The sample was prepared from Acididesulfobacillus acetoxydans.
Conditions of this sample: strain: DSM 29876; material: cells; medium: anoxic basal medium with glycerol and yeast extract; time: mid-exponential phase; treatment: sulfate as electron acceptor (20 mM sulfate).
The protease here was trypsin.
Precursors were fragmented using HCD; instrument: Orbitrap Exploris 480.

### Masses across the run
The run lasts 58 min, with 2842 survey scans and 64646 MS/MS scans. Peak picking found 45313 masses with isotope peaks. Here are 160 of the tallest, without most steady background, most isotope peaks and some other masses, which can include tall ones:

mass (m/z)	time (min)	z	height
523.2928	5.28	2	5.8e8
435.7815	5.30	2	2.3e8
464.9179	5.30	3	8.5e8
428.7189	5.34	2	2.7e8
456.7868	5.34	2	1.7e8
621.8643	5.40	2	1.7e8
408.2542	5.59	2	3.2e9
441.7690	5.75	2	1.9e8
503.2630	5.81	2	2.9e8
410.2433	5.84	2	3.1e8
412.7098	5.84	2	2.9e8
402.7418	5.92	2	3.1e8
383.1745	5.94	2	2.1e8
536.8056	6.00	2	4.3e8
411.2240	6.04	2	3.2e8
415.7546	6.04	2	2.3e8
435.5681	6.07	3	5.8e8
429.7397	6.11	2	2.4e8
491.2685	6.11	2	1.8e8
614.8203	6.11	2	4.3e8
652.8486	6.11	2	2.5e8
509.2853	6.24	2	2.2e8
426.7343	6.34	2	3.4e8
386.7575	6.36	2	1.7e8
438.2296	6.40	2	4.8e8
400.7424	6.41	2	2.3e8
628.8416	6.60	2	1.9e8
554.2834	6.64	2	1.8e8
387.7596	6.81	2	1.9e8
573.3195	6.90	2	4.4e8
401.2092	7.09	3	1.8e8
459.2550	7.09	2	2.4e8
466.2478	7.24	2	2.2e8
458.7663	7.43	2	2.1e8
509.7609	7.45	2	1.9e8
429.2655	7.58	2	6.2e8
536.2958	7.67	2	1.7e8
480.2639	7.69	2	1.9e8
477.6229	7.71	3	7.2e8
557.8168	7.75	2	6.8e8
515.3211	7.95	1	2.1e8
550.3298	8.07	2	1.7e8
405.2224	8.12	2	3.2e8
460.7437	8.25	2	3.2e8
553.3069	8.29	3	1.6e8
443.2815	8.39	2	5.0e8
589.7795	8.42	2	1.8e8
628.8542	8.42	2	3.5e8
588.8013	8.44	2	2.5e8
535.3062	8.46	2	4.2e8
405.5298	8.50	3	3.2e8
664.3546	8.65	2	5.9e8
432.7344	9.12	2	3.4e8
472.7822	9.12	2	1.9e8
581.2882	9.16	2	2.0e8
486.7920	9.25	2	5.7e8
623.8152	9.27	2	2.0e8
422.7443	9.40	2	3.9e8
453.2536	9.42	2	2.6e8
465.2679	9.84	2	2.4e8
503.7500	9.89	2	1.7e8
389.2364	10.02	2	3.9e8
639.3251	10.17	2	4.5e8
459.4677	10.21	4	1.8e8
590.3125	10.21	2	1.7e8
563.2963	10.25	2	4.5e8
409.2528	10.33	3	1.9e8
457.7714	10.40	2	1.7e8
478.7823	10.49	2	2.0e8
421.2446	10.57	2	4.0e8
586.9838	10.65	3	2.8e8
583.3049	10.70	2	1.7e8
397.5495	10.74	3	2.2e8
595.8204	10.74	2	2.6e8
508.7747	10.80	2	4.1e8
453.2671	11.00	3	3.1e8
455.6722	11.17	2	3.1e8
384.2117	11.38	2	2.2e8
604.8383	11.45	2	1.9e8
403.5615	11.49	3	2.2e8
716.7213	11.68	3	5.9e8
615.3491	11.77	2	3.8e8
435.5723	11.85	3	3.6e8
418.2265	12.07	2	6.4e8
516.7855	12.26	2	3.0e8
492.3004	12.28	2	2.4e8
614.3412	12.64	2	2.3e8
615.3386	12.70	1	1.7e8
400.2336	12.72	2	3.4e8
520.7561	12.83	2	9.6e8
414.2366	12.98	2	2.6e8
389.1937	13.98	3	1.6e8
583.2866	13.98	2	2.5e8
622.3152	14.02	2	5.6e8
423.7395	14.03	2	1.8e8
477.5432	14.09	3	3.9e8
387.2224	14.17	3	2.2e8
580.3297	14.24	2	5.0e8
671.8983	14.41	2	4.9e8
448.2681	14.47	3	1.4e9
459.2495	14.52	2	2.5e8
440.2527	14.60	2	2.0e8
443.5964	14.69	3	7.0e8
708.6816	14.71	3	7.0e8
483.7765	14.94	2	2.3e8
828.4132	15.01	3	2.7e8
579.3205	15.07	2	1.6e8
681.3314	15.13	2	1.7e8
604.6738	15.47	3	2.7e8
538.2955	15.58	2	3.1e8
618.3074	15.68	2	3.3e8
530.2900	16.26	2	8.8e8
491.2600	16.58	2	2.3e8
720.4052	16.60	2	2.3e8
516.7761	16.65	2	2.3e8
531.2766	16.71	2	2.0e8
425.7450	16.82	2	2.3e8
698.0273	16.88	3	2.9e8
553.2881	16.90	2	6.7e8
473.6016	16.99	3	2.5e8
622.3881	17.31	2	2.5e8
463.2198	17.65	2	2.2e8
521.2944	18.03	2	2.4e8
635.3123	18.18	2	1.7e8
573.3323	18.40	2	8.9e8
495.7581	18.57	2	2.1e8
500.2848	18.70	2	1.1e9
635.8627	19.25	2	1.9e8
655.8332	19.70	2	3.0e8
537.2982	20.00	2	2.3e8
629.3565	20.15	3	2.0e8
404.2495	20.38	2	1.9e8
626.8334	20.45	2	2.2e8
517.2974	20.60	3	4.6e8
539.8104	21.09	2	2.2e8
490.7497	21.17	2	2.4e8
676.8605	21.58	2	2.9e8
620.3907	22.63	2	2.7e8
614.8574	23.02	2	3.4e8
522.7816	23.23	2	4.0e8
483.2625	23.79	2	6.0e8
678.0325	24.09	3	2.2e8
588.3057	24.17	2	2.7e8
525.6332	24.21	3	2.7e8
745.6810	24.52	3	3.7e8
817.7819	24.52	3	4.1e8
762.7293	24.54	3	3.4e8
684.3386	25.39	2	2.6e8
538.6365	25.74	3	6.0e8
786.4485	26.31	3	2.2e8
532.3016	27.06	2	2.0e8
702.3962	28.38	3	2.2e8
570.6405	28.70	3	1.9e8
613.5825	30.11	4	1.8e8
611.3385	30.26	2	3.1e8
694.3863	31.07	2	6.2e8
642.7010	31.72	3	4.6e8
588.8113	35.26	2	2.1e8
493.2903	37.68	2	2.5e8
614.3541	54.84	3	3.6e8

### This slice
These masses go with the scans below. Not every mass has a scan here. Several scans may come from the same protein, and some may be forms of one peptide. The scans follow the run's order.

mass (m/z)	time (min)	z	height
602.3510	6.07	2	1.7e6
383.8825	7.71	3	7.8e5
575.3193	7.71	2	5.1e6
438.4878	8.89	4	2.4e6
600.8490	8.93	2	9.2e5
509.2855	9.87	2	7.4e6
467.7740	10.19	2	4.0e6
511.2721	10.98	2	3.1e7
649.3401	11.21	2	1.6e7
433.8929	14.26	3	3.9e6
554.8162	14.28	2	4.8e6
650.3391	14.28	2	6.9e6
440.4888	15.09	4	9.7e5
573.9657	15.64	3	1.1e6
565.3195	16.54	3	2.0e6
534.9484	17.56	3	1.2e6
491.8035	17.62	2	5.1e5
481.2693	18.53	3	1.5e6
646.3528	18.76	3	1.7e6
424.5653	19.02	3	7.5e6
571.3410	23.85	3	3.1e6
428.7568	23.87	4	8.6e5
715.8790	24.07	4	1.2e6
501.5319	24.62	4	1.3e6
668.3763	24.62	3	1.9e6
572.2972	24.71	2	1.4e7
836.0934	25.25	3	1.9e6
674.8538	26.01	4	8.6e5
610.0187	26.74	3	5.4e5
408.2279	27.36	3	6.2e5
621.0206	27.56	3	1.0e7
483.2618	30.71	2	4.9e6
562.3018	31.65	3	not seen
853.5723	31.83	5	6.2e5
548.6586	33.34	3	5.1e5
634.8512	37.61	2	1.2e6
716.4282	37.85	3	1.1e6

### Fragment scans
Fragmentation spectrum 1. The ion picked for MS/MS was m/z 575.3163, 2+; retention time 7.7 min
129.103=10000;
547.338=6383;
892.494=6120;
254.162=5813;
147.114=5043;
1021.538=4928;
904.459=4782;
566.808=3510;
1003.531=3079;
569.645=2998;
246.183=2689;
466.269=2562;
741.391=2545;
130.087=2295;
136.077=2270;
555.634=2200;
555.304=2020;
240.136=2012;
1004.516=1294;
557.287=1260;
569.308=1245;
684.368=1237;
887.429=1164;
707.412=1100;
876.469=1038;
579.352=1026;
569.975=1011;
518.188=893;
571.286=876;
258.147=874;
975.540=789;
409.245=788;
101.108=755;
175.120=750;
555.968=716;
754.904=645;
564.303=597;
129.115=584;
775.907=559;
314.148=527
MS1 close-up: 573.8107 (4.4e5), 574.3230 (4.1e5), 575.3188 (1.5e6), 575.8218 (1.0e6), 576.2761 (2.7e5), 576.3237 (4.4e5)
Marked peaks: {"147.114": "y1", "246.183": "y2", "409.245": "y3", "466.269": "y4", "579.352": "y5", "707.412": "y6", "892.494": "y8", "1021.538": "y9", "258.147": "b2", "571.286": "b5", "684.368": "b6", "741.391": "b7", "904.459": "b8", "1003.531": "b9", "129.103": "y1-H2O", "130.087": "y1-NH3", "1004.516": "y9-NH3", "240.136": "b2-H2O", "887.429": "b8-NH3", "101.108": "a1", "566.808": "parent-NH3²⁺", "314.148": "internal-GQQ", "136.077": "immonium Y"}
Peptide call: KEGQQIGYVK
Estimated probability: 0.90
Runners-up: n/a

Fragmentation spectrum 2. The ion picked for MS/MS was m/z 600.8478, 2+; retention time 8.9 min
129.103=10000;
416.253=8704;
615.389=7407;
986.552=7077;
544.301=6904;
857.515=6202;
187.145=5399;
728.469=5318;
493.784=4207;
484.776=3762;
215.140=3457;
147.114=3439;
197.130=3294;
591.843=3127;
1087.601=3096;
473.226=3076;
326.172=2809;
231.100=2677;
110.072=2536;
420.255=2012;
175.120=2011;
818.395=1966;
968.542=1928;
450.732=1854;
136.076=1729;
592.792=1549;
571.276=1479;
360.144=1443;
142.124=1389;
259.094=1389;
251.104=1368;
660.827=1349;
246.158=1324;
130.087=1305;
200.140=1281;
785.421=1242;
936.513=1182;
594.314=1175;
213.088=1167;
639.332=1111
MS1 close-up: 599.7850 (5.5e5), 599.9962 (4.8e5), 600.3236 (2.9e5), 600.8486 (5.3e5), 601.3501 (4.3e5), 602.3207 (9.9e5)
Marked peaks: {"147.114": "y1", "416.253": "y4", "615.389": "y6", "728.469": "y7", "857.515": "y8", "986.552": "y9", "493.784": "y9²⁺", "1087.601": "y10", "544.301": "y10²⁺", "215.140": "b2", "473.226": "b4", "129.103": "y1-H2O", "130.087": "y1-NH3", "200.140": "y2-H2O", "420.255": "y8-H2O²⁺", "968.542": "y9-H2O", "484.776": "y9-H2O²⁺", "197.130": "b2-H2O", "326.172": "b3-H2O", "639.332": "b6-H2O", "187.145": "a2", "591.843": "parent-H2O²⁺", "213.088": "internal-TE-H2O", "231.100": "internal-TE", "259.094": "internal-EE", "360.144": "internal-TEE"}
Peptide call: LTEELAKPTAK
Estimated probability: 0.99
Runners-up: n/a

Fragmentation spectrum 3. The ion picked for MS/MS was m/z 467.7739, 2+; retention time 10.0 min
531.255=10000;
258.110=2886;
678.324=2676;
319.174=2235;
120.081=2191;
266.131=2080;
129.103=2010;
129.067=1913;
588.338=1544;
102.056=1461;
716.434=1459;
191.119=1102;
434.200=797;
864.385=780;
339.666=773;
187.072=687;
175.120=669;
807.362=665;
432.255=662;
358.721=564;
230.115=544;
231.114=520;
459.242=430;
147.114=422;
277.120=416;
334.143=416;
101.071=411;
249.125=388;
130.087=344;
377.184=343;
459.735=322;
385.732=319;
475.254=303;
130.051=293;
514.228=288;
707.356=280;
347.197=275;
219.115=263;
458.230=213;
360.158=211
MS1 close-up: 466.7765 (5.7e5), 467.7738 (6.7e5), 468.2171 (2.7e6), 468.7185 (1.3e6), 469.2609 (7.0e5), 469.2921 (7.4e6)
Marked peaks: {"147.114": "y1", "347.197": "y3", "475.254": "y4", "588.338": "y5", "716.434": "y6", "358.721": "y6²⁺", "432.255": "y7²⁺", "219.115": "b2", "129.103": "y1-H2O", "130.087": "y1-NH3", "458.230": "y4-NH3", "191.119": "a2", "101.071": "immonium Q", "102.056": "immonium E", "120.081": "immonium F"}
Peptide call: AFKLQAEK
Estimated probability: 0.99
Runners-up: n/a
Probable second peptide in the scan: AGEFPDGSR/2 at m/z 468.22, with b2 129.067, y1 175.120, b3 258.110, y3 319.174, y4 434.200, y5 531.255, y6 678.324, y8 864.385

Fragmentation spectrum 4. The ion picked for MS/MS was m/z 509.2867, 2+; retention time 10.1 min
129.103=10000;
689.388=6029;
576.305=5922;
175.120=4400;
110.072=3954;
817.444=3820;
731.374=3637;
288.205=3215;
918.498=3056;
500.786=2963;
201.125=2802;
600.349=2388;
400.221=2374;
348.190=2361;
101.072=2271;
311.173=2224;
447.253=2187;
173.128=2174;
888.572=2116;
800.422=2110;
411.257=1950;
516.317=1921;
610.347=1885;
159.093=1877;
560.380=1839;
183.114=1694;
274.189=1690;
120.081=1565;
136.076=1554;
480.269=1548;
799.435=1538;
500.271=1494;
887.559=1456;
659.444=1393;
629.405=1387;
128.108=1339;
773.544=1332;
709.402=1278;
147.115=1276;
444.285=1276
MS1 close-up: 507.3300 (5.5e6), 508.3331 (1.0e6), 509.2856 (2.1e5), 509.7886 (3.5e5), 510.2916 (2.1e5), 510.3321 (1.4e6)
Marked peaks: {"147.115": "y1", "348.190": "y4", "447.253": "y5", "576.305": "y6", "689.388": "y7", "817.444": "y8", "918.498": "y9", "201.125": "b2", "129.103": "y1-H2O", "799.435": "y8-H2O", "800.422": "y8-NH3", "400.221": "y8-H2O²⁺", "183.114": "b2-H2O", "311.173": "b3-H2O", "173.128": "a2", "101.072": "immonium Q"}
Peptide call: VTQLEVSGGK
Estimated probability: 0.99
Runners-up: n/a

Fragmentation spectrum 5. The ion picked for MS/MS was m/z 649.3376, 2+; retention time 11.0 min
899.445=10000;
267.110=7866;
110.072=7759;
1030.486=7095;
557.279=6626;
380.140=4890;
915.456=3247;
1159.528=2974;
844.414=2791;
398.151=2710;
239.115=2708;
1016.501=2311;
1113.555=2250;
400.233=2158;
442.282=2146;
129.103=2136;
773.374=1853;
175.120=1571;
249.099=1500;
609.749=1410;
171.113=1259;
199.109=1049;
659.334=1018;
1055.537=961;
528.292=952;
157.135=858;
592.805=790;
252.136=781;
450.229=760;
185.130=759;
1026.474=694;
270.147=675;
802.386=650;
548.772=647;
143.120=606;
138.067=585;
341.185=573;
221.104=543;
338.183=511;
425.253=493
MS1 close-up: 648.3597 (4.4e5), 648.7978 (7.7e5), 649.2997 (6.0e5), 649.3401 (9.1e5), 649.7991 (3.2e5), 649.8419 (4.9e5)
Marked peaks: {"175.120": "y1", "400.233": "y3", "528.292": "y4", "659.334": "y5", "773.374": "y6", "844.414": "y7", "915.456": "y8", "1016.501": "y9", "1113.555": "y10", "557.279": "y10²⁺", "592.805": "y11²⁺", "185.130": "b2", "548.772": "y10-NH3²⁺", "157.135": "a2", "252.136": "internal-APT-H2O", "270.147": "internal-APT", "341.185": "internal-APTA"}
Peptide call: IAPTAANMQPQR
Estimated probability: 0.90
Runners-up: n/a

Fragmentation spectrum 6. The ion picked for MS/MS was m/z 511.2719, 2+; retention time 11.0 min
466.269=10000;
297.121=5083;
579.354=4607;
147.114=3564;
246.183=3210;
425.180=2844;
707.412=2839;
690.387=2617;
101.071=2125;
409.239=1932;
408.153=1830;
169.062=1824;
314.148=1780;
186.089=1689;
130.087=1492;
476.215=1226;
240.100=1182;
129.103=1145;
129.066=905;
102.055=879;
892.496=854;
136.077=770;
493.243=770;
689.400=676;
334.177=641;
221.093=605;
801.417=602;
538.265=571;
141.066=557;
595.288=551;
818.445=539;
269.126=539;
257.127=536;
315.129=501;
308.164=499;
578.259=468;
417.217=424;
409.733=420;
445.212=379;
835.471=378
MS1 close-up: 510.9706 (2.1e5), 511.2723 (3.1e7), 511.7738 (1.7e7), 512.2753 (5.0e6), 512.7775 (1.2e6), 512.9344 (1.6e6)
Compared with scan 1, the neutral mass is about 128.09 Da lighter. The peaks in common include that scan's y1, y2, y4, y5, y6 and y8.
Marked peaks: {"147.114": "y1", "246.183": "y2", "466.269": "y4", "579.354": "y5", "707.412": "y6", "835.471": "y7", "892.496": "y8", "315.129": "b3", "129.103": "y1-H2O", "130.087": "y1-NH3", "690.387": "y6-NH3", "818.445": "y7-NH3", "169.062": "b2-H2O", "297.121": "b3-H2O", "425.180": "b4-H2O", "538.265": "b5-H2O", "595.288": "b6-H2O", "102.055": "a1", "186.089": "internal-GQ", "221.093": "internal-GY", "257.127": "internal-QQ", "314.148": "internal-GQQ", "334.177": "internal-IGY", "101.071": "immonium Q", "136.077": "immonium Y"}
Peptide call: EGQQIGYVK
Estimated probability: 0.99
Runners-up: n/a

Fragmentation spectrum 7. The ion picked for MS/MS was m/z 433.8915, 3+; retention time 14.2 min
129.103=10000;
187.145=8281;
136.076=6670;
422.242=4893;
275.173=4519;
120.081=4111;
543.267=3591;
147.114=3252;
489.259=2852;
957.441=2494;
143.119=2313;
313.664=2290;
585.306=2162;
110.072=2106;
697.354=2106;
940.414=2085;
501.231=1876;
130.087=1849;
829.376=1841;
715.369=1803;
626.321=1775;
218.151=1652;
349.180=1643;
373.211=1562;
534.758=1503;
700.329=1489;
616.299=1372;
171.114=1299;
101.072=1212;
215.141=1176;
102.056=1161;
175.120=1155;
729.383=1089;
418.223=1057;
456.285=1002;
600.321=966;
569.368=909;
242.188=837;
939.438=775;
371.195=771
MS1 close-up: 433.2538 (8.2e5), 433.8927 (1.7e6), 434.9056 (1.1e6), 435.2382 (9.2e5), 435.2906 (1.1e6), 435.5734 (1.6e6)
Marked peaks: {"147.114": "y1", "218.151": "y2", "275.173": "y3", "422.242": "y4", "585.306": "y5", "700.329": "y6", "829.376": "y7", "957.441": "y8", "543.267": "y9²⁺", "215.141": "b2", "715.369": "b6", "129.103": "y1-H2O", "130.087": "y1-NH3", "940.414": "y8-NH3", "534.758": "y9-NH3²⁺", "697.354": "b6-H2O", "349.180": "b6-H2O²⁺", "187.145": "a2", "501.231": "internal-KQED", "101.072": "immonium Q", "102.056": "immonium E", "120.081": "immonium F", "136.076": "immonium Y"}
Peptide call: TLKQEDYFGAK
Estimated probability: 0.99
Runners-up: n/a
Probable second peptide in the scan: IKDVIIENPEK/3 at m/z 433.25, with b2 242.188, y3 373.211, b4 456.285, b5 569.368, y5 616.299, y6 729.383

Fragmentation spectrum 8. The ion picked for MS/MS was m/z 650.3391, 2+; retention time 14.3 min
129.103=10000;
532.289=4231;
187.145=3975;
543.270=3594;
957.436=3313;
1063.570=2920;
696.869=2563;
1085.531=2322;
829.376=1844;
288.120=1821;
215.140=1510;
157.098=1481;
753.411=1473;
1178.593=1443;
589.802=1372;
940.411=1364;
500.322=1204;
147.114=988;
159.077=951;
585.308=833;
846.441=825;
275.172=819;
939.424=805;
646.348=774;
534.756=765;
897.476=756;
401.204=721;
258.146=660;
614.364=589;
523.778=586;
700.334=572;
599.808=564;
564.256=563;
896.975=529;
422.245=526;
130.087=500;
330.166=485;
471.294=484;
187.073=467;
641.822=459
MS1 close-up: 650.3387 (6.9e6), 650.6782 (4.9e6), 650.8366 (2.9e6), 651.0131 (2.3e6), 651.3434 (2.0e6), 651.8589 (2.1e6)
The same neutral mass as scan 7, at another charge and at about the same time. The peaks in common include scan 7's y1, y3, y4, y5, y6, y7, y8 and y9²⁺.
Marked peaks: {"147.114": "y1", "275.172": "y3", "422.245": "y4", "585.308": "y5", "700.334": "y6", "829.376": "y7", "957.436": "y8", "1085.531": "y9", "543.270": "y9²⁺", "599.808": "y10²⁺", "215.140": "b2", "471.294": "b4", "129.103": "y1-H2O", "130.087": "y1-NH3", "258.146": "y3-NH3", "939.424": "y8-H2O", "940.411": "y8-NH3", "534.756": "y9-NH3²⁺", "187.145": "a2", "641.822": "parent-NH3²⁺"}
Peptide call: TLKQEDYFGAK
Estimated probability: 0.99
Runners-up: n/a
Probable second peptide in the scan: GVTGEITIDPNTHNPQKK/3 at m/z 650.34, with b2 157.098, y4 500.322, y5 614.364, y9 1063.570, y10 1178.593

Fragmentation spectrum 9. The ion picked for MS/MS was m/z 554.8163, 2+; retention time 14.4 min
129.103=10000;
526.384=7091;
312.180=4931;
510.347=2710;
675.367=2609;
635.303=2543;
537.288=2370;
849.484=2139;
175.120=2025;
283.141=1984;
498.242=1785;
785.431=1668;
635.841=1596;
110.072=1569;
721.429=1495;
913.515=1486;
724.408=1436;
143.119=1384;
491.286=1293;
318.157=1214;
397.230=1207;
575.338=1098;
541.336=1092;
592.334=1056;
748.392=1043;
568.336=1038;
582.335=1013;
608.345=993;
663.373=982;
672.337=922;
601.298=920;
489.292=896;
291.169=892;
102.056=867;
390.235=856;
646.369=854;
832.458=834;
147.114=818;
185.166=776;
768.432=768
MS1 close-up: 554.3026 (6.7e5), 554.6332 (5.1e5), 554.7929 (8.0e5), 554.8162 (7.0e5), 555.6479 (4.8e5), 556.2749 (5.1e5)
Marked peaks: {"147.114": "y1", "291.169": "y3", "390.235": "y4", "608.345": "y6", "721.429": "y7", "849.484": "y8", "489.292": "y9²⁺", "129.103": "y1-H2O", "832.458": "y8-NH3"}
Peptide call: MKQIAFVSGK
Estimated probability: 0.90
Runners-up: n/a
Probable second peptide in the scan: SLREDALKLHADHR/3 at m/z 554.30, with y1 175.120, y2 312.180, y4 498.242, b5 601.298, y5 635.303, b6 672.337, y6 748.392, b8 913.515

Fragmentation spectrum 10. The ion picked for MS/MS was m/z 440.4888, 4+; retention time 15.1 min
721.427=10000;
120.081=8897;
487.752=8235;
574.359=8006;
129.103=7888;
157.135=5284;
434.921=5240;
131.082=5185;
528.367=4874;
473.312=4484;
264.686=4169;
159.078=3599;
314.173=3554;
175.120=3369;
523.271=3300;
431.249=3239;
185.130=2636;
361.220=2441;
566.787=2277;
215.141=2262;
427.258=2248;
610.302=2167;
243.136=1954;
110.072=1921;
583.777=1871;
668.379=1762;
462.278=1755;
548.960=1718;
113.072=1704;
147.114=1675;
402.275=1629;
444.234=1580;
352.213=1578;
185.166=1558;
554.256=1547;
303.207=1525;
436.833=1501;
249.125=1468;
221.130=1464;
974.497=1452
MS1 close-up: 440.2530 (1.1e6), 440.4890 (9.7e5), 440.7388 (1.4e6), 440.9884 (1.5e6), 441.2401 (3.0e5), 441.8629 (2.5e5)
Marked peaks: {"175.120": "y1", "528.367": "y4", "264.686": "y4²⁺", "444.234": "y7²⁺", "974.497": "y8", "487.752": "y8²⁺", "523.271": "y9²⁺", "566.787": "y10²⁺", "610.302": "y11²⁺", "185.130": "b2", "314.173": "b3", "427.258": "b4", "157.135": "a2"}
Peptide call: AIEILSSASDEDPKKR
Estimated probability: 0.99
Runners-up: n/a
Probable second peptide in the scan: GTFTAVGVK/2 at m/z 440.25, with y1 147.114, b2 159.078, y3 303.207, y4 402.275, y5 473.312, y6 574.359, y7 721.427

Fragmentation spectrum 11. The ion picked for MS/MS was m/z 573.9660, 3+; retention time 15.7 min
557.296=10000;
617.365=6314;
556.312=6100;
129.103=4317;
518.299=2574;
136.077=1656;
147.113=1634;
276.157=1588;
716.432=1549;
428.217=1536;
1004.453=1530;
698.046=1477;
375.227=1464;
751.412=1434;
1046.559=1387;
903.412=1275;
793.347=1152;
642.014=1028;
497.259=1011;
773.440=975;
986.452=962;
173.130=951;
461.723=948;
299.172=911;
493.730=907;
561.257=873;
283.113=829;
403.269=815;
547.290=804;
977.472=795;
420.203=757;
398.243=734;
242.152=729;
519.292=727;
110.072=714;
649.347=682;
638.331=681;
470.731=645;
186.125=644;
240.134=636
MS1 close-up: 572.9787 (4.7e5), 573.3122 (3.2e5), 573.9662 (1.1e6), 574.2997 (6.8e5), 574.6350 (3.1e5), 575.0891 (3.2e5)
Marked peaks: {"147.113": "y1", "403.269": "y3", "518.299": "y4", "617.365": "y5", "716.432": "y6", "1046.559": "y10", "561.257": "b4", "903.412": "b8", "1004.453": "b9", "129.103": "y1-H2O", "986.452": "b9-H2O", "493.730": "b9-H2O²⁺", "283.113": "a2", "110.072": "immonium H", "136.077": "immonium Y"}
Peptide call: M[Oxidation]YLHLGGDTVVDQKK
Estimated probability: 0.99
Runners-up: n/a

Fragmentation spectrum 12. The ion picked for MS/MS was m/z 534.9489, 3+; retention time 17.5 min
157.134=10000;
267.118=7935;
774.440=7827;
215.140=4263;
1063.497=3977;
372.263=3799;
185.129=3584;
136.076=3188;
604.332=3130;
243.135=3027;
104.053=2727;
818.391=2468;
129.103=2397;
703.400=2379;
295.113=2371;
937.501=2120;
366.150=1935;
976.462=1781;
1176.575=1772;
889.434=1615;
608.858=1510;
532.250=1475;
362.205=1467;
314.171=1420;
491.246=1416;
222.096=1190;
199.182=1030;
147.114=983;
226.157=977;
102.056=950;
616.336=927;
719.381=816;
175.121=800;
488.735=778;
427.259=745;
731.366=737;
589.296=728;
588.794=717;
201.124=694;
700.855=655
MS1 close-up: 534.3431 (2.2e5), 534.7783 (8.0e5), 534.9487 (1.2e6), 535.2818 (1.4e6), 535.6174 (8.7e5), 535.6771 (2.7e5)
Relative to scan 10, this peptide measures about 156.10 Da lighter. The peaks in common include that scan's b2, b3 and b4. Shifted by that mass, divided by the ion's charge: that scan's y4 to 372.263 (y3 here), y8 to 818.391 (y7 here), y10²⁺ to 488.735 (y9²⁺ here), y11²⁺ to 532.250 (y10²⁺ here).
Marked peaks: {"147.114": "y1", "372.263": "y3", "616.336": "y5", "731.366": "y6", "818.391": "y7", "889.434": "y8", "976.462": "y9", "488.735": "y9²⁺", "1063.497": "y10", "532.250": "y10²⁺", "1176.575": "y11", "588.794": "y11²⁺", "185.129": "b2", "314.171": "b3", "427.259": "b4", "129.103": "y1-H2O", "700.855": "y13-H2O²⁺", "157.134": "a2", "201.124": "internal-LS", "215.140": "internal-IE-CO", "226.157": "internal-PK", "243.135": "internal-IE", "102.056": "immonium E", "589.296": "y11²⁺ isotope"}
Peptide call: AIEILSSASDEDPKK
Estimated probability: 0.99
Runners-up: n/a
Probable second peptide in the scan: MYAVIETGGK/2 at m/z 534.78, with b2 295.113, y4 362.205, b3 366.150, y5 491.246, y6 604.332, y7 703.400, y8 774.440, y9 937.501

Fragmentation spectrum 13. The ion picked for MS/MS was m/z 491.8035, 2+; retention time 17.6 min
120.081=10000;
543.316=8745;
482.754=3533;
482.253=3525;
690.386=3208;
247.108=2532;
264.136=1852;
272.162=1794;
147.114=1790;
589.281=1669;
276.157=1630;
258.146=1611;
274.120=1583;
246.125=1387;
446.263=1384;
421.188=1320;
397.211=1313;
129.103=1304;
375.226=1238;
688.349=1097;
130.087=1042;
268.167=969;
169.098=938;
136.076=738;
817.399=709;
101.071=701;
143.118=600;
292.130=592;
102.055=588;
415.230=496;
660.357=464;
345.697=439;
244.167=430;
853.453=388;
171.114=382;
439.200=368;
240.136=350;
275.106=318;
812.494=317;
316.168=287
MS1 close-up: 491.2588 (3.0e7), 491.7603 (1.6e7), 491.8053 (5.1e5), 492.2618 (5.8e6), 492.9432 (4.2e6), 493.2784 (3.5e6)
Marked peaks: {"147.114": "y1", "244.167": "y2", "812.494": "y8", "171.114": "b2", "129.103": "y1-H2O", "130.087": "y1-NH3", "143.118": "a2"}
Peptide call: AVAALVVDPK
Estimated probability: 0.90
Runners-up: n/a
Probable second peptide in the scan: QYFPAVEK/2 at m/z 491.26, with y2 276.157, b2 292.130, y3 375.226, b3 439.200, y4 446.263, y5 543.316, y6 690.386

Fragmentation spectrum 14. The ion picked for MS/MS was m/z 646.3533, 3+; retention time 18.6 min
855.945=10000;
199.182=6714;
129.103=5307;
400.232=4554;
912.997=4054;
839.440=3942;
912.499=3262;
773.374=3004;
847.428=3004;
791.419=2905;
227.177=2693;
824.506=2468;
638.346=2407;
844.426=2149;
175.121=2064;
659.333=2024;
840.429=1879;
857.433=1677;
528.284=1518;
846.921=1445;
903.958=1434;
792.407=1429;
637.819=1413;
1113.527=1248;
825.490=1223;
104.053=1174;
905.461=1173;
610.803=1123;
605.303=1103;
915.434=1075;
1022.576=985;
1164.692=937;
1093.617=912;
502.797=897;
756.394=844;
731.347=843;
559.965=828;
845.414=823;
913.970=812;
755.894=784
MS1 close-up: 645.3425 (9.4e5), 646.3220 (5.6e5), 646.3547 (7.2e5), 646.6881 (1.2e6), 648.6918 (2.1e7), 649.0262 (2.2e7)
Relative to scan 5, the neutral mass is about 639.38 Da heavier. Shared peaks include that scan's y1, y3, y4, y5, y6 and y7. Moved by the same mass, divided by the ion's charge: scan 5's b2 to 824.506 (b8 here), y11²⁺ to 912.499 (y17²⁺ here).
Marked peaks: {"175.121": "y1", "400.232": "y3", "528.284": "y4", "659.333": "y5", "773.374": "y6", "844.426": "y7", "915.434": "y8", "1113.527": "y10", "755.894": "y14²⁺", "791.419": "y15²⁺", "855.945": "y16²⁺", "912.499": "y17²⁺", "227.177": "b2", "824.506": "b8", "1093.617": "b11", "1164.692": "b12", "846.921": "y16-H2O²⁺", "847.428": "y16-NH3²⁺", "903.958": "y17-NH3²⁺", "502.797": "b10-H2O²⁺", "199.182": "a2", "104.053": "immonium M", "756.394": "y14²⁺ isotope", "912.997": "y17²⁺ isotope"}
Peptide call: ILEAGRIAPTAANMQPQR
Estimated probability: 0.99
Runners-up: n/a

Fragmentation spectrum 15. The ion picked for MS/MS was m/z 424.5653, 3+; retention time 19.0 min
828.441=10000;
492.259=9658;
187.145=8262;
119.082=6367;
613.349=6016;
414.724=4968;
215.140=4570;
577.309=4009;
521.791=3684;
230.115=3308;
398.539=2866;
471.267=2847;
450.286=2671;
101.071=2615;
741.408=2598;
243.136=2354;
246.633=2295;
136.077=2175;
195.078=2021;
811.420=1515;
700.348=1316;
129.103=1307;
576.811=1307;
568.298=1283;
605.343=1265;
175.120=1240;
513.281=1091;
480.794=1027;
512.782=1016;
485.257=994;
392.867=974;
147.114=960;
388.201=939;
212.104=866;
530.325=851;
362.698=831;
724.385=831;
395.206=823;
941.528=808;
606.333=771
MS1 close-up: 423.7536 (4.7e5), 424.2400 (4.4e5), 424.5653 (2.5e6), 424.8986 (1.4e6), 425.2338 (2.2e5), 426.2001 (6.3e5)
Marked peaks: {"147.114": "y1", "450.286": "y3", "613.349": "y4", "741.408": "y5", "828.441": "y6", "414.724": "y6²⁺", "941.528": "y7", "471.267": "y7²⁺", "521.791": "y8²⁺", "230.115": "b2", "129.103": "y1-H2O", "724.385": "y5-NH3", "362.698": "y5-NH3²⁺", "811.420": "y6-NH3", "512.782": "y8-H2O²⁺", "513.281": "y8-NH3²⁺", "576.811": "y9-H2O²⁺", "577.309": "y9-NH3²⁺", "212.104": "b2-H2O", "187.145": "internal-TL-CO", "215.140": "internal-TL", "101.071": "immonium Q", "136.077": "immonium Y"}
Peptide call: TQTLSQYFRK
Estimated probability: 0.99
Runners-up: n/a

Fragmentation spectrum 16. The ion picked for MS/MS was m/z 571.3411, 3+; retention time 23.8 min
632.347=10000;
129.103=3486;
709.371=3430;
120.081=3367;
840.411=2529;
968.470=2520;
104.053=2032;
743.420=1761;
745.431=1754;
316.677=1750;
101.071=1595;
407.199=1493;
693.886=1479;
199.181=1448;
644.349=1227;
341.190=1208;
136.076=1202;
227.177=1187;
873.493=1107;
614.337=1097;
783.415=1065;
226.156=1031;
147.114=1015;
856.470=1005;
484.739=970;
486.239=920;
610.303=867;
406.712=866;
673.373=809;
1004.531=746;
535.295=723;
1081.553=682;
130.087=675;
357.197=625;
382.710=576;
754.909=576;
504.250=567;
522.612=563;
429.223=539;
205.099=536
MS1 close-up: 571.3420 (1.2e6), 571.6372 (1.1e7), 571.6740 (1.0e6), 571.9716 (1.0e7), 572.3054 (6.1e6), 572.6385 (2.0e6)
Marked peaks: {"147.114": "y1", "644.349": "y11²⁺", "693.886": "y12²⁺", "743.420": "y13²⁺", "227.177": "b2", "129.103": "y1-H2O", "130.087": "y1-NH3", "199.181": "a2"}
Peptide call: LLVVEEEDGLAKLRK
Estimated probability: 0.90
Runners-up: n/a
Probable second peptide in the scan: FGYKNVMQIPKMEK/3 at m/z 571.64, with b2 205.099, y3 407.199, y4 535.295, b5 610.303, y5 632.347, b6 709.371, y6 745.431, b7 840.411, y7 873.493, b8 968.470, y8 1004.531, b9 1081.553

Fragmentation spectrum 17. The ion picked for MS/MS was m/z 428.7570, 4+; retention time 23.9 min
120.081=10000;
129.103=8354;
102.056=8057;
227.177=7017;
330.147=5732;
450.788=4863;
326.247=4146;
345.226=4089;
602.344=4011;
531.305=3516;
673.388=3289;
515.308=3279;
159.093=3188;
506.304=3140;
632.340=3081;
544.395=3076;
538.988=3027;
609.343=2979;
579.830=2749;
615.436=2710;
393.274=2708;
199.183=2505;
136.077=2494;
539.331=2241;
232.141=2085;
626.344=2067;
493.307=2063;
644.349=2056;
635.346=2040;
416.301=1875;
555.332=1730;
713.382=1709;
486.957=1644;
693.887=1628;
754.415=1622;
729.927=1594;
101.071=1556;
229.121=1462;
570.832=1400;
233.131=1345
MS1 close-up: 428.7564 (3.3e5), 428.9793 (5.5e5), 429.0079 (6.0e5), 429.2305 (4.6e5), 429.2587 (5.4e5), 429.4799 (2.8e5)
Same neutral mass as scan 16, in a different charge state and at about the same time. The peaks in common include scan 16's b2, y11²⁺ and y12²⁺.
Marked peaks: {"416.301": "y3", "544.395": "y4", "615.436": "y5", "393.274": "y7²⁺", "450.788": "y8²⁺", "515.308": "y9²⁺", "579.830": "y10²⁺", "644.349": "y11²⁺", "693.887": "y12²⁺", "227.177": "b2", "326.247": "b3", "129.103": "y1-H2O", "506.304": "y9-H2O²⁺", "570.832": "y10-H2O²⁺", "635.346": "y11-H2O²⁺", "199.183": "a2", "102.056": "immonium E"}
Peptide call: LLVVEEEDGLAKLRK
Estimated probability: 0.99
Runners-up: n/a

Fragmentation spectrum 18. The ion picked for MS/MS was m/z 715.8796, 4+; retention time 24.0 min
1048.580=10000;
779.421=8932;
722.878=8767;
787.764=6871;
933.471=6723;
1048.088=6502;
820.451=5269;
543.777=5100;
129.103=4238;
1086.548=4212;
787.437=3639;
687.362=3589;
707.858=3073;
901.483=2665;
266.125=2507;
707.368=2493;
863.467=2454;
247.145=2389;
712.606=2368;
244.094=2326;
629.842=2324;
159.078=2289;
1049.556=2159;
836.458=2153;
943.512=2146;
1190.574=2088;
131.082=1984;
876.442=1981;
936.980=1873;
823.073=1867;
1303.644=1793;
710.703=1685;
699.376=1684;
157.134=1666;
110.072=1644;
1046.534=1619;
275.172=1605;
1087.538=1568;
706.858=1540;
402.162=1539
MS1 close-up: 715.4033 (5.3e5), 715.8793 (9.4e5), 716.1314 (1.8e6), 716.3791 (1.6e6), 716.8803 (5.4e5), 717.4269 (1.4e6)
Marked peaks: {"275.172": "y2", "629.842": "y11²⁺", "687.362": "y12²⁺", "722.878": "y13²⁺", "779.421": "y14²⁺", "1048.088": "y19²⁺", "787.437": "y22³⁺", "820.451": "y23³⁺", "863.467": "y24³⁺", "901.483": "y25³⁺", "159.078": "b2", "402.162": "b4", "1190.574": "b12", "1303.644": "b13", "129.103": "y1-H2O", "131.082": "a2", "244.094": "internal-NE", "266.125": "internal-AGH", "110.072": "immonium H", "1048.580": "y19²⁺ isotope"}
Peptide call: GTNEVAGHPIDVIIADSETRPDVAKQK
Estimated probability: 0.90
Runners-up: n/a

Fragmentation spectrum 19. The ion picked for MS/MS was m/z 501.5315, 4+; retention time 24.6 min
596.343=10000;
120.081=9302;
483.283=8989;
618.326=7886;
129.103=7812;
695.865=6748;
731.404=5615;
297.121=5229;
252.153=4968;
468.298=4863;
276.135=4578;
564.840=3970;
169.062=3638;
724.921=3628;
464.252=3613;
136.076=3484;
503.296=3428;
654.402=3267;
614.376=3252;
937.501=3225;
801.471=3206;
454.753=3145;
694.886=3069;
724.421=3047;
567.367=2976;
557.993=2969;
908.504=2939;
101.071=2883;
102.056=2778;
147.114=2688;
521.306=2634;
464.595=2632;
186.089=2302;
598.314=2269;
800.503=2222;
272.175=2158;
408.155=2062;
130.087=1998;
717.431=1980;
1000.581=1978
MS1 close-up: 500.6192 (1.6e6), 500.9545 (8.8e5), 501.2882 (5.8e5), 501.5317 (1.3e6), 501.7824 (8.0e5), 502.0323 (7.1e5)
Marked peaks: {"147.114": "y1", "503.296": "y4", "252.153": "y4²⁺", "618.326": "y5", "731.404": "y6", "1000.581": "y9", "564.840": "y10²⁺", "614.376": "y11²⁺", "724.421": "y13²⁺", "483.283": "y13³⁺", "129.103": "y1-H2O", "130.087": "y1-NH3", "169.062": "b2-H2O", "297.121": "b3-H2O", "102.056": "a1", "101.071": "immonium Q", "136.076": "immonium Y", "724.921": "y13²⁺ isotope"}
Peptide call: EGQQIGYVKGLVLDAREK
Estimated probability: 0.90
Runners-up: n/a
Probable second peptide in the scan: RLPTVSFEDKLAK/3 at m/z 501.96, with b4 468.298, b5 567.367, b7 801.471, y8 937.501

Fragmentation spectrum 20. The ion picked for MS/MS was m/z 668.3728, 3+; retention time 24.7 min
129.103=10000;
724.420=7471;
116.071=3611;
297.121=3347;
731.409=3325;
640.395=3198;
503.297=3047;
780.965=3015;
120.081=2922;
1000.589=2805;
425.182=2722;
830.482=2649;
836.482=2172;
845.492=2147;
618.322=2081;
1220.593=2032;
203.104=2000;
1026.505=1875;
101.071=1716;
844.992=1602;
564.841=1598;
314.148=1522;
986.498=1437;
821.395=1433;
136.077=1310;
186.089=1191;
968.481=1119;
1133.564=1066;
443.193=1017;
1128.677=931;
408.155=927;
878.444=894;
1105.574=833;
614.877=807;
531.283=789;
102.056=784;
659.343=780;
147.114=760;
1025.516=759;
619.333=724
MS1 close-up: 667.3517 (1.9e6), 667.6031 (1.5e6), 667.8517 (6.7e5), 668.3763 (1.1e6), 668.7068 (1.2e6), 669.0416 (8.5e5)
The same neutral mass as scan 19, in a different charge state and at about the same time. Shared peaks include scan 19's y1, y4, y5, y6, y9, y10²⁺ and y13²⁺.
Marked peaks: {"147.114": "y1", "503.297": "y4", "618.322": "y5", "731.409": "y6", "830.482": "y7", "1000.589": "y9", "1128.677": "y10", "564.841": "y10²⁺", "724.420": "y13²⁺", "780.965": "y14²⁺", "844.992": "y15²⁺", "443.193": "b4", "129.103": "y1-H2O", "836.482": "y15-NH3²⁺", "297.121": "b3-H2O", "425.182": "b4-H2O", "986.498": "b9-NH3", "102.056": "a1", "186.089": "internal-GQ", "314.148": "internal-GQQ", "101.071": "immonium Q", "136.077": "immonium Y", "845.492": "y15²⁺ isotope"}
Peptide call: EGQQIGYVKGLVLDAREK
Estimated probability: 0.99
Runners-up: n/a

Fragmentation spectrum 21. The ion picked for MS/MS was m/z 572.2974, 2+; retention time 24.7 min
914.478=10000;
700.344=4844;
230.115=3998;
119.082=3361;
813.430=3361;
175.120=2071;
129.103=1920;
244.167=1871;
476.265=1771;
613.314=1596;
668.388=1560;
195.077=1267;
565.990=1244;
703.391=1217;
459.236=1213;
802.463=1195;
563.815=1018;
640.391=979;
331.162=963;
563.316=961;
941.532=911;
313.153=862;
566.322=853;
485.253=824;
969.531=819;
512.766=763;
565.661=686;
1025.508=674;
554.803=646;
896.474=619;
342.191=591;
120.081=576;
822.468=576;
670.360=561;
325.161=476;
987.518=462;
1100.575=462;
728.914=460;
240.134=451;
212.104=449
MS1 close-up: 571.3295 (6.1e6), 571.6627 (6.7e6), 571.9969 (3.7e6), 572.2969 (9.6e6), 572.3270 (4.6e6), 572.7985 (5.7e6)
Against scan 15, the neutral mass is about 128.09 Da lighter. The peaks in common include scan 15's b2. Shifted by that mass: that scan's y4 to 485.253 (y3 here), y5 to 613.314 (y4 here), y6 to 700.344 (y5 here), y7 to 813.430 (y6 here).
Marked peaks: {"175.120": "y1", "485.253": "y3", "613.314": "y4", "700.344": "y5", "813.430": "y6", "914.478": "y7", "230.115": "b2", "331.162": "b3", "896.474": "y7-H2O", "1025.508": "y8-NH3", "512.766": "y8-H2O²⁺", "212.104": "b2-H2O", "313.153": "b3-H2O", "120.081": "immonium F"}
Peptide call: TQTLSQYFR
Estimated probability: 0.99
Runners-up: n/a

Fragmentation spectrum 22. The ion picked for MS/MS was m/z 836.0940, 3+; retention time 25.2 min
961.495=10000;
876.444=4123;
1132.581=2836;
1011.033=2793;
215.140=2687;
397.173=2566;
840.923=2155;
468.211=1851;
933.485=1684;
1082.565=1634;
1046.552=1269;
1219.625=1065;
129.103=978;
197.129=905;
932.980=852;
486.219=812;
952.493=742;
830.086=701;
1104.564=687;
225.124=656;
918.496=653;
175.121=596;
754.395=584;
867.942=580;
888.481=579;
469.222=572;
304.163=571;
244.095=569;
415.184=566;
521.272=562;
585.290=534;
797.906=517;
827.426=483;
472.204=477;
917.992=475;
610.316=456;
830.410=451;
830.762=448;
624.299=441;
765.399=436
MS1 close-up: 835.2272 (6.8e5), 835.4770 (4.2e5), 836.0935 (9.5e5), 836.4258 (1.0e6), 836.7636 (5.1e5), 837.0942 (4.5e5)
Marked peaks: {"175.121": "y1", "304.163": "y2", "888.481": "y7", "1082.565": "y9", "1219.625": "y10", "610.316": "y10²⁺", "840.923": "y15²⁺", "876.444": "y16²⁺", "932.980": "y17²⁺", "961.495": "y18²⁺", "1011.033": "y19²⁺", "1046.552": "y20²⁺", "1132.581": "y22²⁺", "415.184": "b4", "486.219": "b5", "585.290": "b6", "952.493": "y18-H2O²⁺", "225.124": "b2-H2O", "397.173": "b4-H2O", "468.211": "b5-H2O", "624.299": "b7-H2O", "215.140": "a2", "830.086": "parent-H2O³⁺", "830.410": "parent-NH3³⁺", "244.095": "internal-GDA", "933.485": "y17²⁺ isotope"}
Peptide call: EIGDAVGLASSSTVHGHLQTLEER
Estimated probability: 0.99
Runners-up: n/a

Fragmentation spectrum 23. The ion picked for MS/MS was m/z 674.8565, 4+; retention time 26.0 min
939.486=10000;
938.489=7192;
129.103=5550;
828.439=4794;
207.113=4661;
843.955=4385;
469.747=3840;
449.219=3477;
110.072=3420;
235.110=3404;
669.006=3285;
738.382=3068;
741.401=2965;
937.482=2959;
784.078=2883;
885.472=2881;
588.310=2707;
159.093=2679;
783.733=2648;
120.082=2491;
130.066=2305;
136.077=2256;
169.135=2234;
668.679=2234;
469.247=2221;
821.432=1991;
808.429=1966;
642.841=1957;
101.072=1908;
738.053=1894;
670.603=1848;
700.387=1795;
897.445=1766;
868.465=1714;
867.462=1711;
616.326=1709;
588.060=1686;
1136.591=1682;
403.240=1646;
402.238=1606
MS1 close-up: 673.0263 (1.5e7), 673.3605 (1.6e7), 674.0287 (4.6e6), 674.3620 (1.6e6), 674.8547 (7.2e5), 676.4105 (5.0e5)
Marked peaks: {"741.401": "y5", "828.439": "y6", "700.387": "y11²⁺", "808.429": "y13²⁺", "843.955": "y14²⁺", "738.053": "y19³⁺", "783.733": "y20³⁺", "588.060": "y20⁴⁺", "821.432": "y21³⁺", "616.326": "y21⁴⁺", "235.110": "b2", "449.219": "b8²⁺", "129.103": "y1-H2O", "207.113": "a2", "670.603": "parent-NH3⁴⁺", "101.072": "immonium Q", "110.072": "immonium H", "120.082": "immonium F", "136.077": "immonium Y", "588.310": "y20⁴⁺ isotope", "738.382": "y19³⁺ isotope"}
Peptide call: SFLHSTSHLASEKTQTLSQYFRK
Estimated probability: 0.90
Runners-up: n/a

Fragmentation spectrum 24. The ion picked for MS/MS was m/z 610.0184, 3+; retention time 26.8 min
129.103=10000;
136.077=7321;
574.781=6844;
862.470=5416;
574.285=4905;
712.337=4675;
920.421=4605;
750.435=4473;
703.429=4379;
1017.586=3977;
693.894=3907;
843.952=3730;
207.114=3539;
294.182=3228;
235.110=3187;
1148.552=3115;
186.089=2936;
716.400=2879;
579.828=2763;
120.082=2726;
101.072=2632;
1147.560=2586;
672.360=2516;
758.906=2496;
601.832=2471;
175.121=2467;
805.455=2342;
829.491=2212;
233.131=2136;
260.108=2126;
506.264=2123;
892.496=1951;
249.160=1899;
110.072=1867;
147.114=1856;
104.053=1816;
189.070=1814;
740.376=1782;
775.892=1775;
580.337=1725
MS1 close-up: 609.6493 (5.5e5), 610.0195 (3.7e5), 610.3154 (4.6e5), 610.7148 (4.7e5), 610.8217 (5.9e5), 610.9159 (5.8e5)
Marked peaks: {"175.121": "y1", "716.400": "y7", "829.491": "y8", "579.828": "y12²⁺", "693.894": "y14²⁺", "750.435": "y15²⁺", "805.455": "y16-H2O²⁺", "740.376": "b7-NH3", "101.072": "immonium Q"}
Peptide call: VTQLEVSGGKIGSLLNGR
Estimated probability: 0.90
Runners-up: n/a

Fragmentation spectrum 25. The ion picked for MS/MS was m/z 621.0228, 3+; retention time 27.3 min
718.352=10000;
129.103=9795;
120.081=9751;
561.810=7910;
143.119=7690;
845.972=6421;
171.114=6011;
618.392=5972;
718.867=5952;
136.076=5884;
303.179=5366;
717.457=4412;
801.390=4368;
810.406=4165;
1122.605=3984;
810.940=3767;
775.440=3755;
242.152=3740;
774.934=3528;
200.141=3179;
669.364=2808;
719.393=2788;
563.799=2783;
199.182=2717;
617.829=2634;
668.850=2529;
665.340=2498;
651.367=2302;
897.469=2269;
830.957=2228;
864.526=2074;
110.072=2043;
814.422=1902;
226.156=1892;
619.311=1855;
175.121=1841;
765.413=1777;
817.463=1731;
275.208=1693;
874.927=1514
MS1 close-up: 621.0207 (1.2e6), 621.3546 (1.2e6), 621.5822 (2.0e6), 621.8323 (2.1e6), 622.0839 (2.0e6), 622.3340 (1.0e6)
Marked peaks: {"175.121": "y1", "303.179": "y2", "897.469": "y7", "1122.605": "y9", "561.810": "y9²⁺", "668.850": "y11²⁺", "774.934": "y13²⁺", "845.972": "y15²⁺", "171.114": "b2", "242.152": "b3", "143.119": "a2", "120.081": "immonium F", "775.440": "y13²⁺ isotope"}
Peptide call: AVAALVVDPKGFFKDQR
Estimated probability: 0.99
Runners-up: n/a

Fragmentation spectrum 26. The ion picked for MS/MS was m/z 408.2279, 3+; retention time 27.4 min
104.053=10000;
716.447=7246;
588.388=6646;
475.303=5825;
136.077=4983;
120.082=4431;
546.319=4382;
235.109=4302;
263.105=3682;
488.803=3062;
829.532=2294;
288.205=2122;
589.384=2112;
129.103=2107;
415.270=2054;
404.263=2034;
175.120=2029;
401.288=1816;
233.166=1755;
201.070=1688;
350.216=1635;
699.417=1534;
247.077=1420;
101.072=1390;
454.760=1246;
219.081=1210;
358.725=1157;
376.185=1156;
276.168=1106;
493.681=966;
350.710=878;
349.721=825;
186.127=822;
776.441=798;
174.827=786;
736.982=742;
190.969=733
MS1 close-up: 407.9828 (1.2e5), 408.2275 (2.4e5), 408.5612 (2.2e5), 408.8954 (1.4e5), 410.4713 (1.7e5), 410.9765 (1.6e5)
Marked peaks: {"175.120": "y1", "276.168": "y2", "404.263": "y3", "475.303": "y4", "588.388": "y5", "716.447": "y6", "358.725": "y6²⁺", "829.532": "y7", "415.270": "y7²⁺", "488.803": "y8²⁺", "546.319": "y9²⁺", "247.077": "b2", "699.417": "y6-NH3", "349.721": "y6-H2O²⁺", "350.216": "y6-NH3²⁺", "219.081": "a2", "235.109": "internal-DF-CO", "263.105": "internal-DF", "101.072": "immonium Q", "104.053": "immonium M", "120.082": "immonium F"}
Peptide call: MDFLQLAKTR
Estimated probability: 0.99
Runners-up: n/a

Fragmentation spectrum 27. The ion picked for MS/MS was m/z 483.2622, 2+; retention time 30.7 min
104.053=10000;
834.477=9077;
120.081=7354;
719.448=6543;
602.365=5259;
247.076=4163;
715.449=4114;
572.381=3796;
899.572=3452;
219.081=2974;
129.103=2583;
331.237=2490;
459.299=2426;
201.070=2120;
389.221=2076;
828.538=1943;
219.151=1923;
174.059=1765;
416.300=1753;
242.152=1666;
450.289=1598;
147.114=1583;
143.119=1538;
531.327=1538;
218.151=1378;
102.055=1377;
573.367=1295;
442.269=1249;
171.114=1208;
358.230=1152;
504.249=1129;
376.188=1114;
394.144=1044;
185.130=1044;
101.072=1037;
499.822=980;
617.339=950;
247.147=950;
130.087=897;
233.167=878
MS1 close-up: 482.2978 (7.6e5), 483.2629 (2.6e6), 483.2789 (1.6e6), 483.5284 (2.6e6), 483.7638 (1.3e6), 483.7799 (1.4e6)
Compared with scan 26, the neutral mass is about 257.15 Da lighter. The peaks in common include that scan's b2. Moved by the same mass: that scan's y3 to 147.114 (y1 here), y4 to 218.151 (y2 here), y5 to 331.237 (y3 here), y6 to 459.299 (y4 here), y7 to 572.381 (y5 here).
Marked peaks: {"147.114": "y1", "218.151": "y2", "331.237": "y3", "459.299": "y4", "572.381": "y5", "719.448": "y6", "834.477": "y7", "247.076": "b2", "394.144": "b3", "129.103": "y1-H2O", "130.087": "y1-NH3", "442.269": "y4-NH3", "219.081": "a2", "185.130": "internal-LA", "242.152": "internal-LQ", "376.188": "internal-DFL", "389.221": "internal-FLQ", "504.249": "internal-DFLQ", "101.072": "immonium Q", "104.053": "immonium M", "120.081": "immonium F"}
Peptide call: MDFLQLAK
Estimated probability: 0.99
Runners-up: n/a
Probable second peptide in the scan: QKPTNSEFVALLADKLR/4 at m/z 483.28, with y3 416.300, y4 531.327, y5 602.365, y6 715.449, y7 828.538, y8 899.572

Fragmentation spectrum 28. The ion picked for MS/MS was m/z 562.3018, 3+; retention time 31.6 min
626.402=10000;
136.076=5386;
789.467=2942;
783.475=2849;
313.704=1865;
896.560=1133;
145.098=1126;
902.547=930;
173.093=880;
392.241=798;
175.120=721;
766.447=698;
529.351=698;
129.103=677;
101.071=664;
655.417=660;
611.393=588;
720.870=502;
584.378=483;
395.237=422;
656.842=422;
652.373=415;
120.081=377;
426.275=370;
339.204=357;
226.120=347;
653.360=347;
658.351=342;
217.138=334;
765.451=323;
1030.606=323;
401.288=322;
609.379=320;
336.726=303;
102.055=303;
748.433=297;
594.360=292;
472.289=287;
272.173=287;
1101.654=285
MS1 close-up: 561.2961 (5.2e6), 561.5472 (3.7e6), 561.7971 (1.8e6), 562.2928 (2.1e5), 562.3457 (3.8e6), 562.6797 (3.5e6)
Marked peaks: none
Peptide call: none found
Seems to contain ions of: TAGKILAQIYPQLLR/3 at m/z 562.35, with b2 173.093, y1 175.120, y3 401.288, b6 584.378, y5 626.402, b7 655.417, b8 783.475, y6 789.467, b9 896.560, y7 902.547, y8 1030.606

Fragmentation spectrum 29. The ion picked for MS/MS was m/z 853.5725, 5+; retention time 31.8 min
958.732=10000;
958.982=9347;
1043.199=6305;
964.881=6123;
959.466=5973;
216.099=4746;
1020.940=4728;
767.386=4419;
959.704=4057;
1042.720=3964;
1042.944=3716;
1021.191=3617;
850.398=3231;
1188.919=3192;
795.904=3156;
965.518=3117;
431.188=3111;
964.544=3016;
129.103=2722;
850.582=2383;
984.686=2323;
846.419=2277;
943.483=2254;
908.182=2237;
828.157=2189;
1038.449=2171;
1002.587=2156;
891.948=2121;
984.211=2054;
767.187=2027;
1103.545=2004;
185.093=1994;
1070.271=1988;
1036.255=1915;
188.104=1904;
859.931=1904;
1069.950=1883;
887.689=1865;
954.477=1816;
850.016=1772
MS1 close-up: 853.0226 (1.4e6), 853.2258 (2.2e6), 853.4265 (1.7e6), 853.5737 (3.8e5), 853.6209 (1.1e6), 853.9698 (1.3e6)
Marked peaks: none
Peptide call: not identified

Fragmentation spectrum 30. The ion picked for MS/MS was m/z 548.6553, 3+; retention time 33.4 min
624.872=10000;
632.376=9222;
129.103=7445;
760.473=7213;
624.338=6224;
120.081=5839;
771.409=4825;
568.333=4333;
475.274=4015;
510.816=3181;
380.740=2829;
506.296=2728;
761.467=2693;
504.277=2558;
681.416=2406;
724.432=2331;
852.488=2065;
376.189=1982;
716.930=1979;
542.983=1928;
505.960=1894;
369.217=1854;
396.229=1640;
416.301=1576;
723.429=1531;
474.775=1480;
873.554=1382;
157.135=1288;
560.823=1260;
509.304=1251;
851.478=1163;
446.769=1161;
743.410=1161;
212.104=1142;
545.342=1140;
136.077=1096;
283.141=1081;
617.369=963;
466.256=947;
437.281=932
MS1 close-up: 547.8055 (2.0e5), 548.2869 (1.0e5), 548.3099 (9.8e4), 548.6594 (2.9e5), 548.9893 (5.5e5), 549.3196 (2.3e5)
Marked peaks: {"416.301": "y3", "545.342": "y4", "632.376": "y5", "760.473": "y6", "380.740": "y6²⁺", "873.554": "y7", "437.281": "y7²⁺", "510.816": "y8²⁺", "568.333": "y9²⁺", "624.872": "y10²⁺", "681.416": "y11²⁺", "716.930": "y12²⁺", "212.104": "b2", "283.141": "b3", "396.229": "b4", "509.304": "b5", "624.338": "b6", "771.409": "b7", "129.103": "y1-H2O", "743.410": "a7", "542.983": "parent-NH3³⁺", "376.189": "internal-LDF", "120.081": "immonium F"}
Peptide call: QT[Dehydrated]AILDFIKSEIRK
Estimated probability: 0.85
Runners-up: n/a

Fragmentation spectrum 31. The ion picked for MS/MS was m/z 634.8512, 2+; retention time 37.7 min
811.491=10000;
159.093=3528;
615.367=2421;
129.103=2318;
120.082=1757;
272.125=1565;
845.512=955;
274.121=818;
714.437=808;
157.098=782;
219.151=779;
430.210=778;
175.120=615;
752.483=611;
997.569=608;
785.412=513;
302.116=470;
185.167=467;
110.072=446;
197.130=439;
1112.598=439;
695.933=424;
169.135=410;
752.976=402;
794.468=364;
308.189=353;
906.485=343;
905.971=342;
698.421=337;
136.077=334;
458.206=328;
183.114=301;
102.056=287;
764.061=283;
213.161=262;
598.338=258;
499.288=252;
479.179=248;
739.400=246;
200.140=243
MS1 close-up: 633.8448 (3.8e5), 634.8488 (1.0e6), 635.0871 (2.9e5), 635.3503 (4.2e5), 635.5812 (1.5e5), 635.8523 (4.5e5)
Marked peaks: {"175.120": "y1", "615.367": "y5", "308.189": "y5²⁺", "714.437": "y6", "811.491": "y7", "997.569": "y8", "499.288": "y8²⁺", "1112.598": "y9", "157.098": "b2", "272.125": "b3", "458.206": "b4", "598.338": "y5-NH3", "794.468": "y7-NH3", "129.103": "a2", "430.210": "a4", "169.135": "internal-PV-CO", "185.167": "internal-VL-CO", "197.130": "internal-PV", "213.161": "internal-VL", "274.121": "internal-DW-CO", "302.116": "internal-DW", "159.093": "immonium W"}
Peptide call: GVDWPVPVLMR
Estimated probability: 0.99
Runners-up: n/a

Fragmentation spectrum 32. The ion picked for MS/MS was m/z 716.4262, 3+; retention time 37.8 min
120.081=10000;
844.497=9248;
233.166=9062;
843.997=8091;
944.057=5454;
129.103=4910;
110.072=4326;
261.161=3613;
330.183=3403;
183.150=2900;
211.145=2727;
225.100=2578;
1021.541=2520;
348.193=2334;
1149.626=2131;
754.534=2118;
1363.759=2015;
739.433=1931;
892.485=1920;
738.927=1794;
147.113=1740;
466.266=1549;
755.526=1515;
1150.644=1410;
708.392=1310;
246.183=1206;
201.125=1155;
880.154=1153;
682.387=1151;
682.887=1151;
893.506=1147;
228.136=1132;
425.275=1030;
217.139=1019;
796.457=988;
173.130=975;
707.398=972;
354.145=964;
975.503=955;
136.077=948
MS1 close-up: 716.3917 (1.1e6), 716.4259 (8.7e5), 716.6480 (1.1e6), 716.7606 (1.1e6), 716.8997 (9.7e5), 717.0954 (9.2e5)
Relative to scan 1, this peptide measures about 997.64 Da heavier. The peaks in common include that scan's y1, y2, y4, y6, y8 and y9.
Marked peaks: {"147.113": "y1", "246.183": "y2", "466.266": "y4", "707.398": "y6", "892.485": "y8", "1021.541": "y9", "1149.626": "y10", "1363.759": "y12", "682.387": "y12²⁺", "738.927": "y13²⁺", "843.997": "y15²⁺", "944.057": "y17²⁺", "261.161": "b2", "348.193": "b3", "129.103": "y1-H2O", "330.183": "b3-H2O", "233.166": "a2", "173.130": "internal-LS-CO", "183.150": "internal-LP-CO", "201.125": "internal-LS", "211.145": "internal-LP", "425.275": "internal-PIIT", "120.081": "immonium F", "136.077": "immonium Y", "682.887": "y12²⁺ isotope", "739.433": "y13²⁺ isotope", "844.497": "y15²⁺ isotope"}
Peptide call: FLSLPIITLKEGQQIGYVK
Estimated probability: 0.99
Runners-up: n/a

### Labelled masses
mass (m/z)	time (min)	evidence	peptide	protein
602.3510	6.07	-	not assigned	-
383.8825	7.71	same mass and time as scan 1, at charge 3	KEGQQIGYVK	PRC-barrel domain protein (A0A8S0VVP1)
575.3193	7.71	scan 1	KEGQQIGYVK	PRC-barrel domain protein (A0A8S0VVP1)
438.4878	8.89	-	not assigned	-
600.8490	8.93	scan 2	LTEELAKPTAK	CobQ/CobB/MinD/ParA nucleotide binding domain protein (A0A8S0WAB2)
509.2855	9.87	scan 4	VTQLEVSGGK	PRC-barrel domain protein (A0A8S0VVP1)
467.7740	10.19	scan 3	AFKLQAEK	Branched-chain amino acid ABC transporter, branched chain amino acid-binding protein (A0A8S0X2Q5)
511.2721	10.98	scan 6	EGQQIGYVK	PRC-barrel domain protein (A0A8S0VVP1)
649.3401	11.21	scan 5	IAPTAANMQPQR	Nitroreductase TM1586 (A0A8S0W8W6)
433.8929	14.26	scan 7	TLKQEDYFGAK	CobQ/CobB/MinD/ParA nucleotide binding domain protein (A0A8S0WAB2)
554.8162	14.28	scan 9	MKQIAFVSGK	CobQ/CobB/MinD/ParA nucleotide binding domain protein (A0A8S0WAB2)
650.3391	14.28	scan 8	TLKQEDYFGAK	CobQ/CobB/MinD/ParA nucleotide binding domain protein (A0A8S0WAB2)
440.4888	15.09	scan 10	AIEILSSASDEDPKKR	lexA
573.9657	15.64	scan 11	M[Oxidation]YLHLGGDTVVDQKK	DUF370 domain-containing protein (A0A8S0Y1Q9)
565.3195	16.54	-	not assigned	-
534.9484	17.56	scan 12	AIEILSSASDEDPKK	lexA
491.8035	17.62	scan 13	AVAALVVDPK	PRC-barrel domain protein (A0A8S0VVP1)
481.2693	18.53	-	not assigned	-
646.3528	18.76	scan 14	ILEAGRIAPTAANMQPQR	Nitroreductase TM1586 (A0A8S0W8W6)
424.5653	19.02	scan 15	TQTLSQYFRK	PRC-barrel domain protein (A0A8S0VVP1)
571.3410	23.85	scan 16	LLVVEEEDGLAKLRK	Nitroreductase TM1586 (A0A8S0W8W6)
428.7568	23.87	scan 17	LLVVEEEDGLAKLRK	Nitroreductase TM1586 (A0A8S0W8W6)
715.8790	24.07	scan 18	GTNEVAGHPIDVIIADSETRPDVAKQK	Branched-chain amino acid ABC transporter, branched chain amino acid-binding protein (A0A8S0X2Q5)
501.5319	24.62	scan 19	EGQQIGYVKGLVLDAREK	PRC-barrel domain protein (A0A8S0VVP1)
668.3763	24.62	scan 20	EGQQIGYVKGLVLDAREK	PRC-barrel domain protein (A0A8S0VVP1)
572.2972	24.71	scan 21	TQTLSQYFR	PRC-barrel domain protein (A0A8S0VVP1)
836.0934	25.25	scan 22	EIGDAVGLASSSTVHGHLQTLEER	lexA
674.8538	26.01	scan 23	SFLHSTSHLASEKTQTLSQYFRK	PRC-barrel domain protein (A0A8S0VVP1)
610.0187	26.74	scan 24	VTQLEVSGGKIGSLLNGR	PRC-barrel domain protein (A0A8S0VVP1)
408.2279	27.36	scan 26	MDFLQLAKTR	Nitroreductase TM1586 (A0A8S0W8W6)
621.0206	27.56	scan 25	AVAALVVDPKGFFKDQR	PRC-barrel domain protein (A0A8S0VVP1)
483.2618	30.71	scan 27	MDFLQLAK	Nitroreductase TM1586 (A0A8S0W8W6)
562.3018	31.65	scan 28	not assigned	-
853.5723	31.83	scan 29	not assigned	-
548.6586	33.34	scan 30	QT[Dehydrated]AILDFIKSEIRK	lexA
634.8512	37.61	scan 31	GVDWPVPVLMR	Branched-chain amino acid ABC transporter, branched chain amino acid-binding protein (A0A8S0X2Q5)
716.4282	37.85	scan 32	FLSLPIITLKEGQQIGYVK	PRC-barrel domain protein (A0A8S0VVP1)

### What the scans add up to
- Scans 1, 4, 6, 13, 15, 19, 20, 21, 23, 24, 25 and 32: 11 peptides of PRC-barrel domain protein (DEACI_0527, A0A8S0VVP1). These scans cover residues 7-51, 121-138 and 177-199 of its 256 residues.
- Scans 2, 7, 8 and 9: 3 peptides of CobQ/CobB/MinD/ParA nucleotide binding domain protein (DEACI_4122, A0A8S0WAB2). These scans cover residues 1-10, 49-59 and 279-289 of its 290 residues.
- Scans 3, 18 and 31: 3 peptides of Branched-chain amino acid ABC transporter, branched chain amino acid-binding protein (DEACI_0032, A0A8S0X2Q5). These scans cover residues 77-103, 199-206 and 384-394 of its 409 residues.
- Scans 5, 14, 16, 17, 26 and 27: 5 peptides of Nitroreductase TM1586 (DEACI_2483, A0A8S0W8W6). These scans cover residues 1-10 and 29-61 of its 174 residues.
- Scans 10, 12, 22 and 30: 4 peptides of LexA repressor (lexA, A0A8S0WPI3). These scans cover residues 9-22, 31-54 and 66-81 of its 205 residues.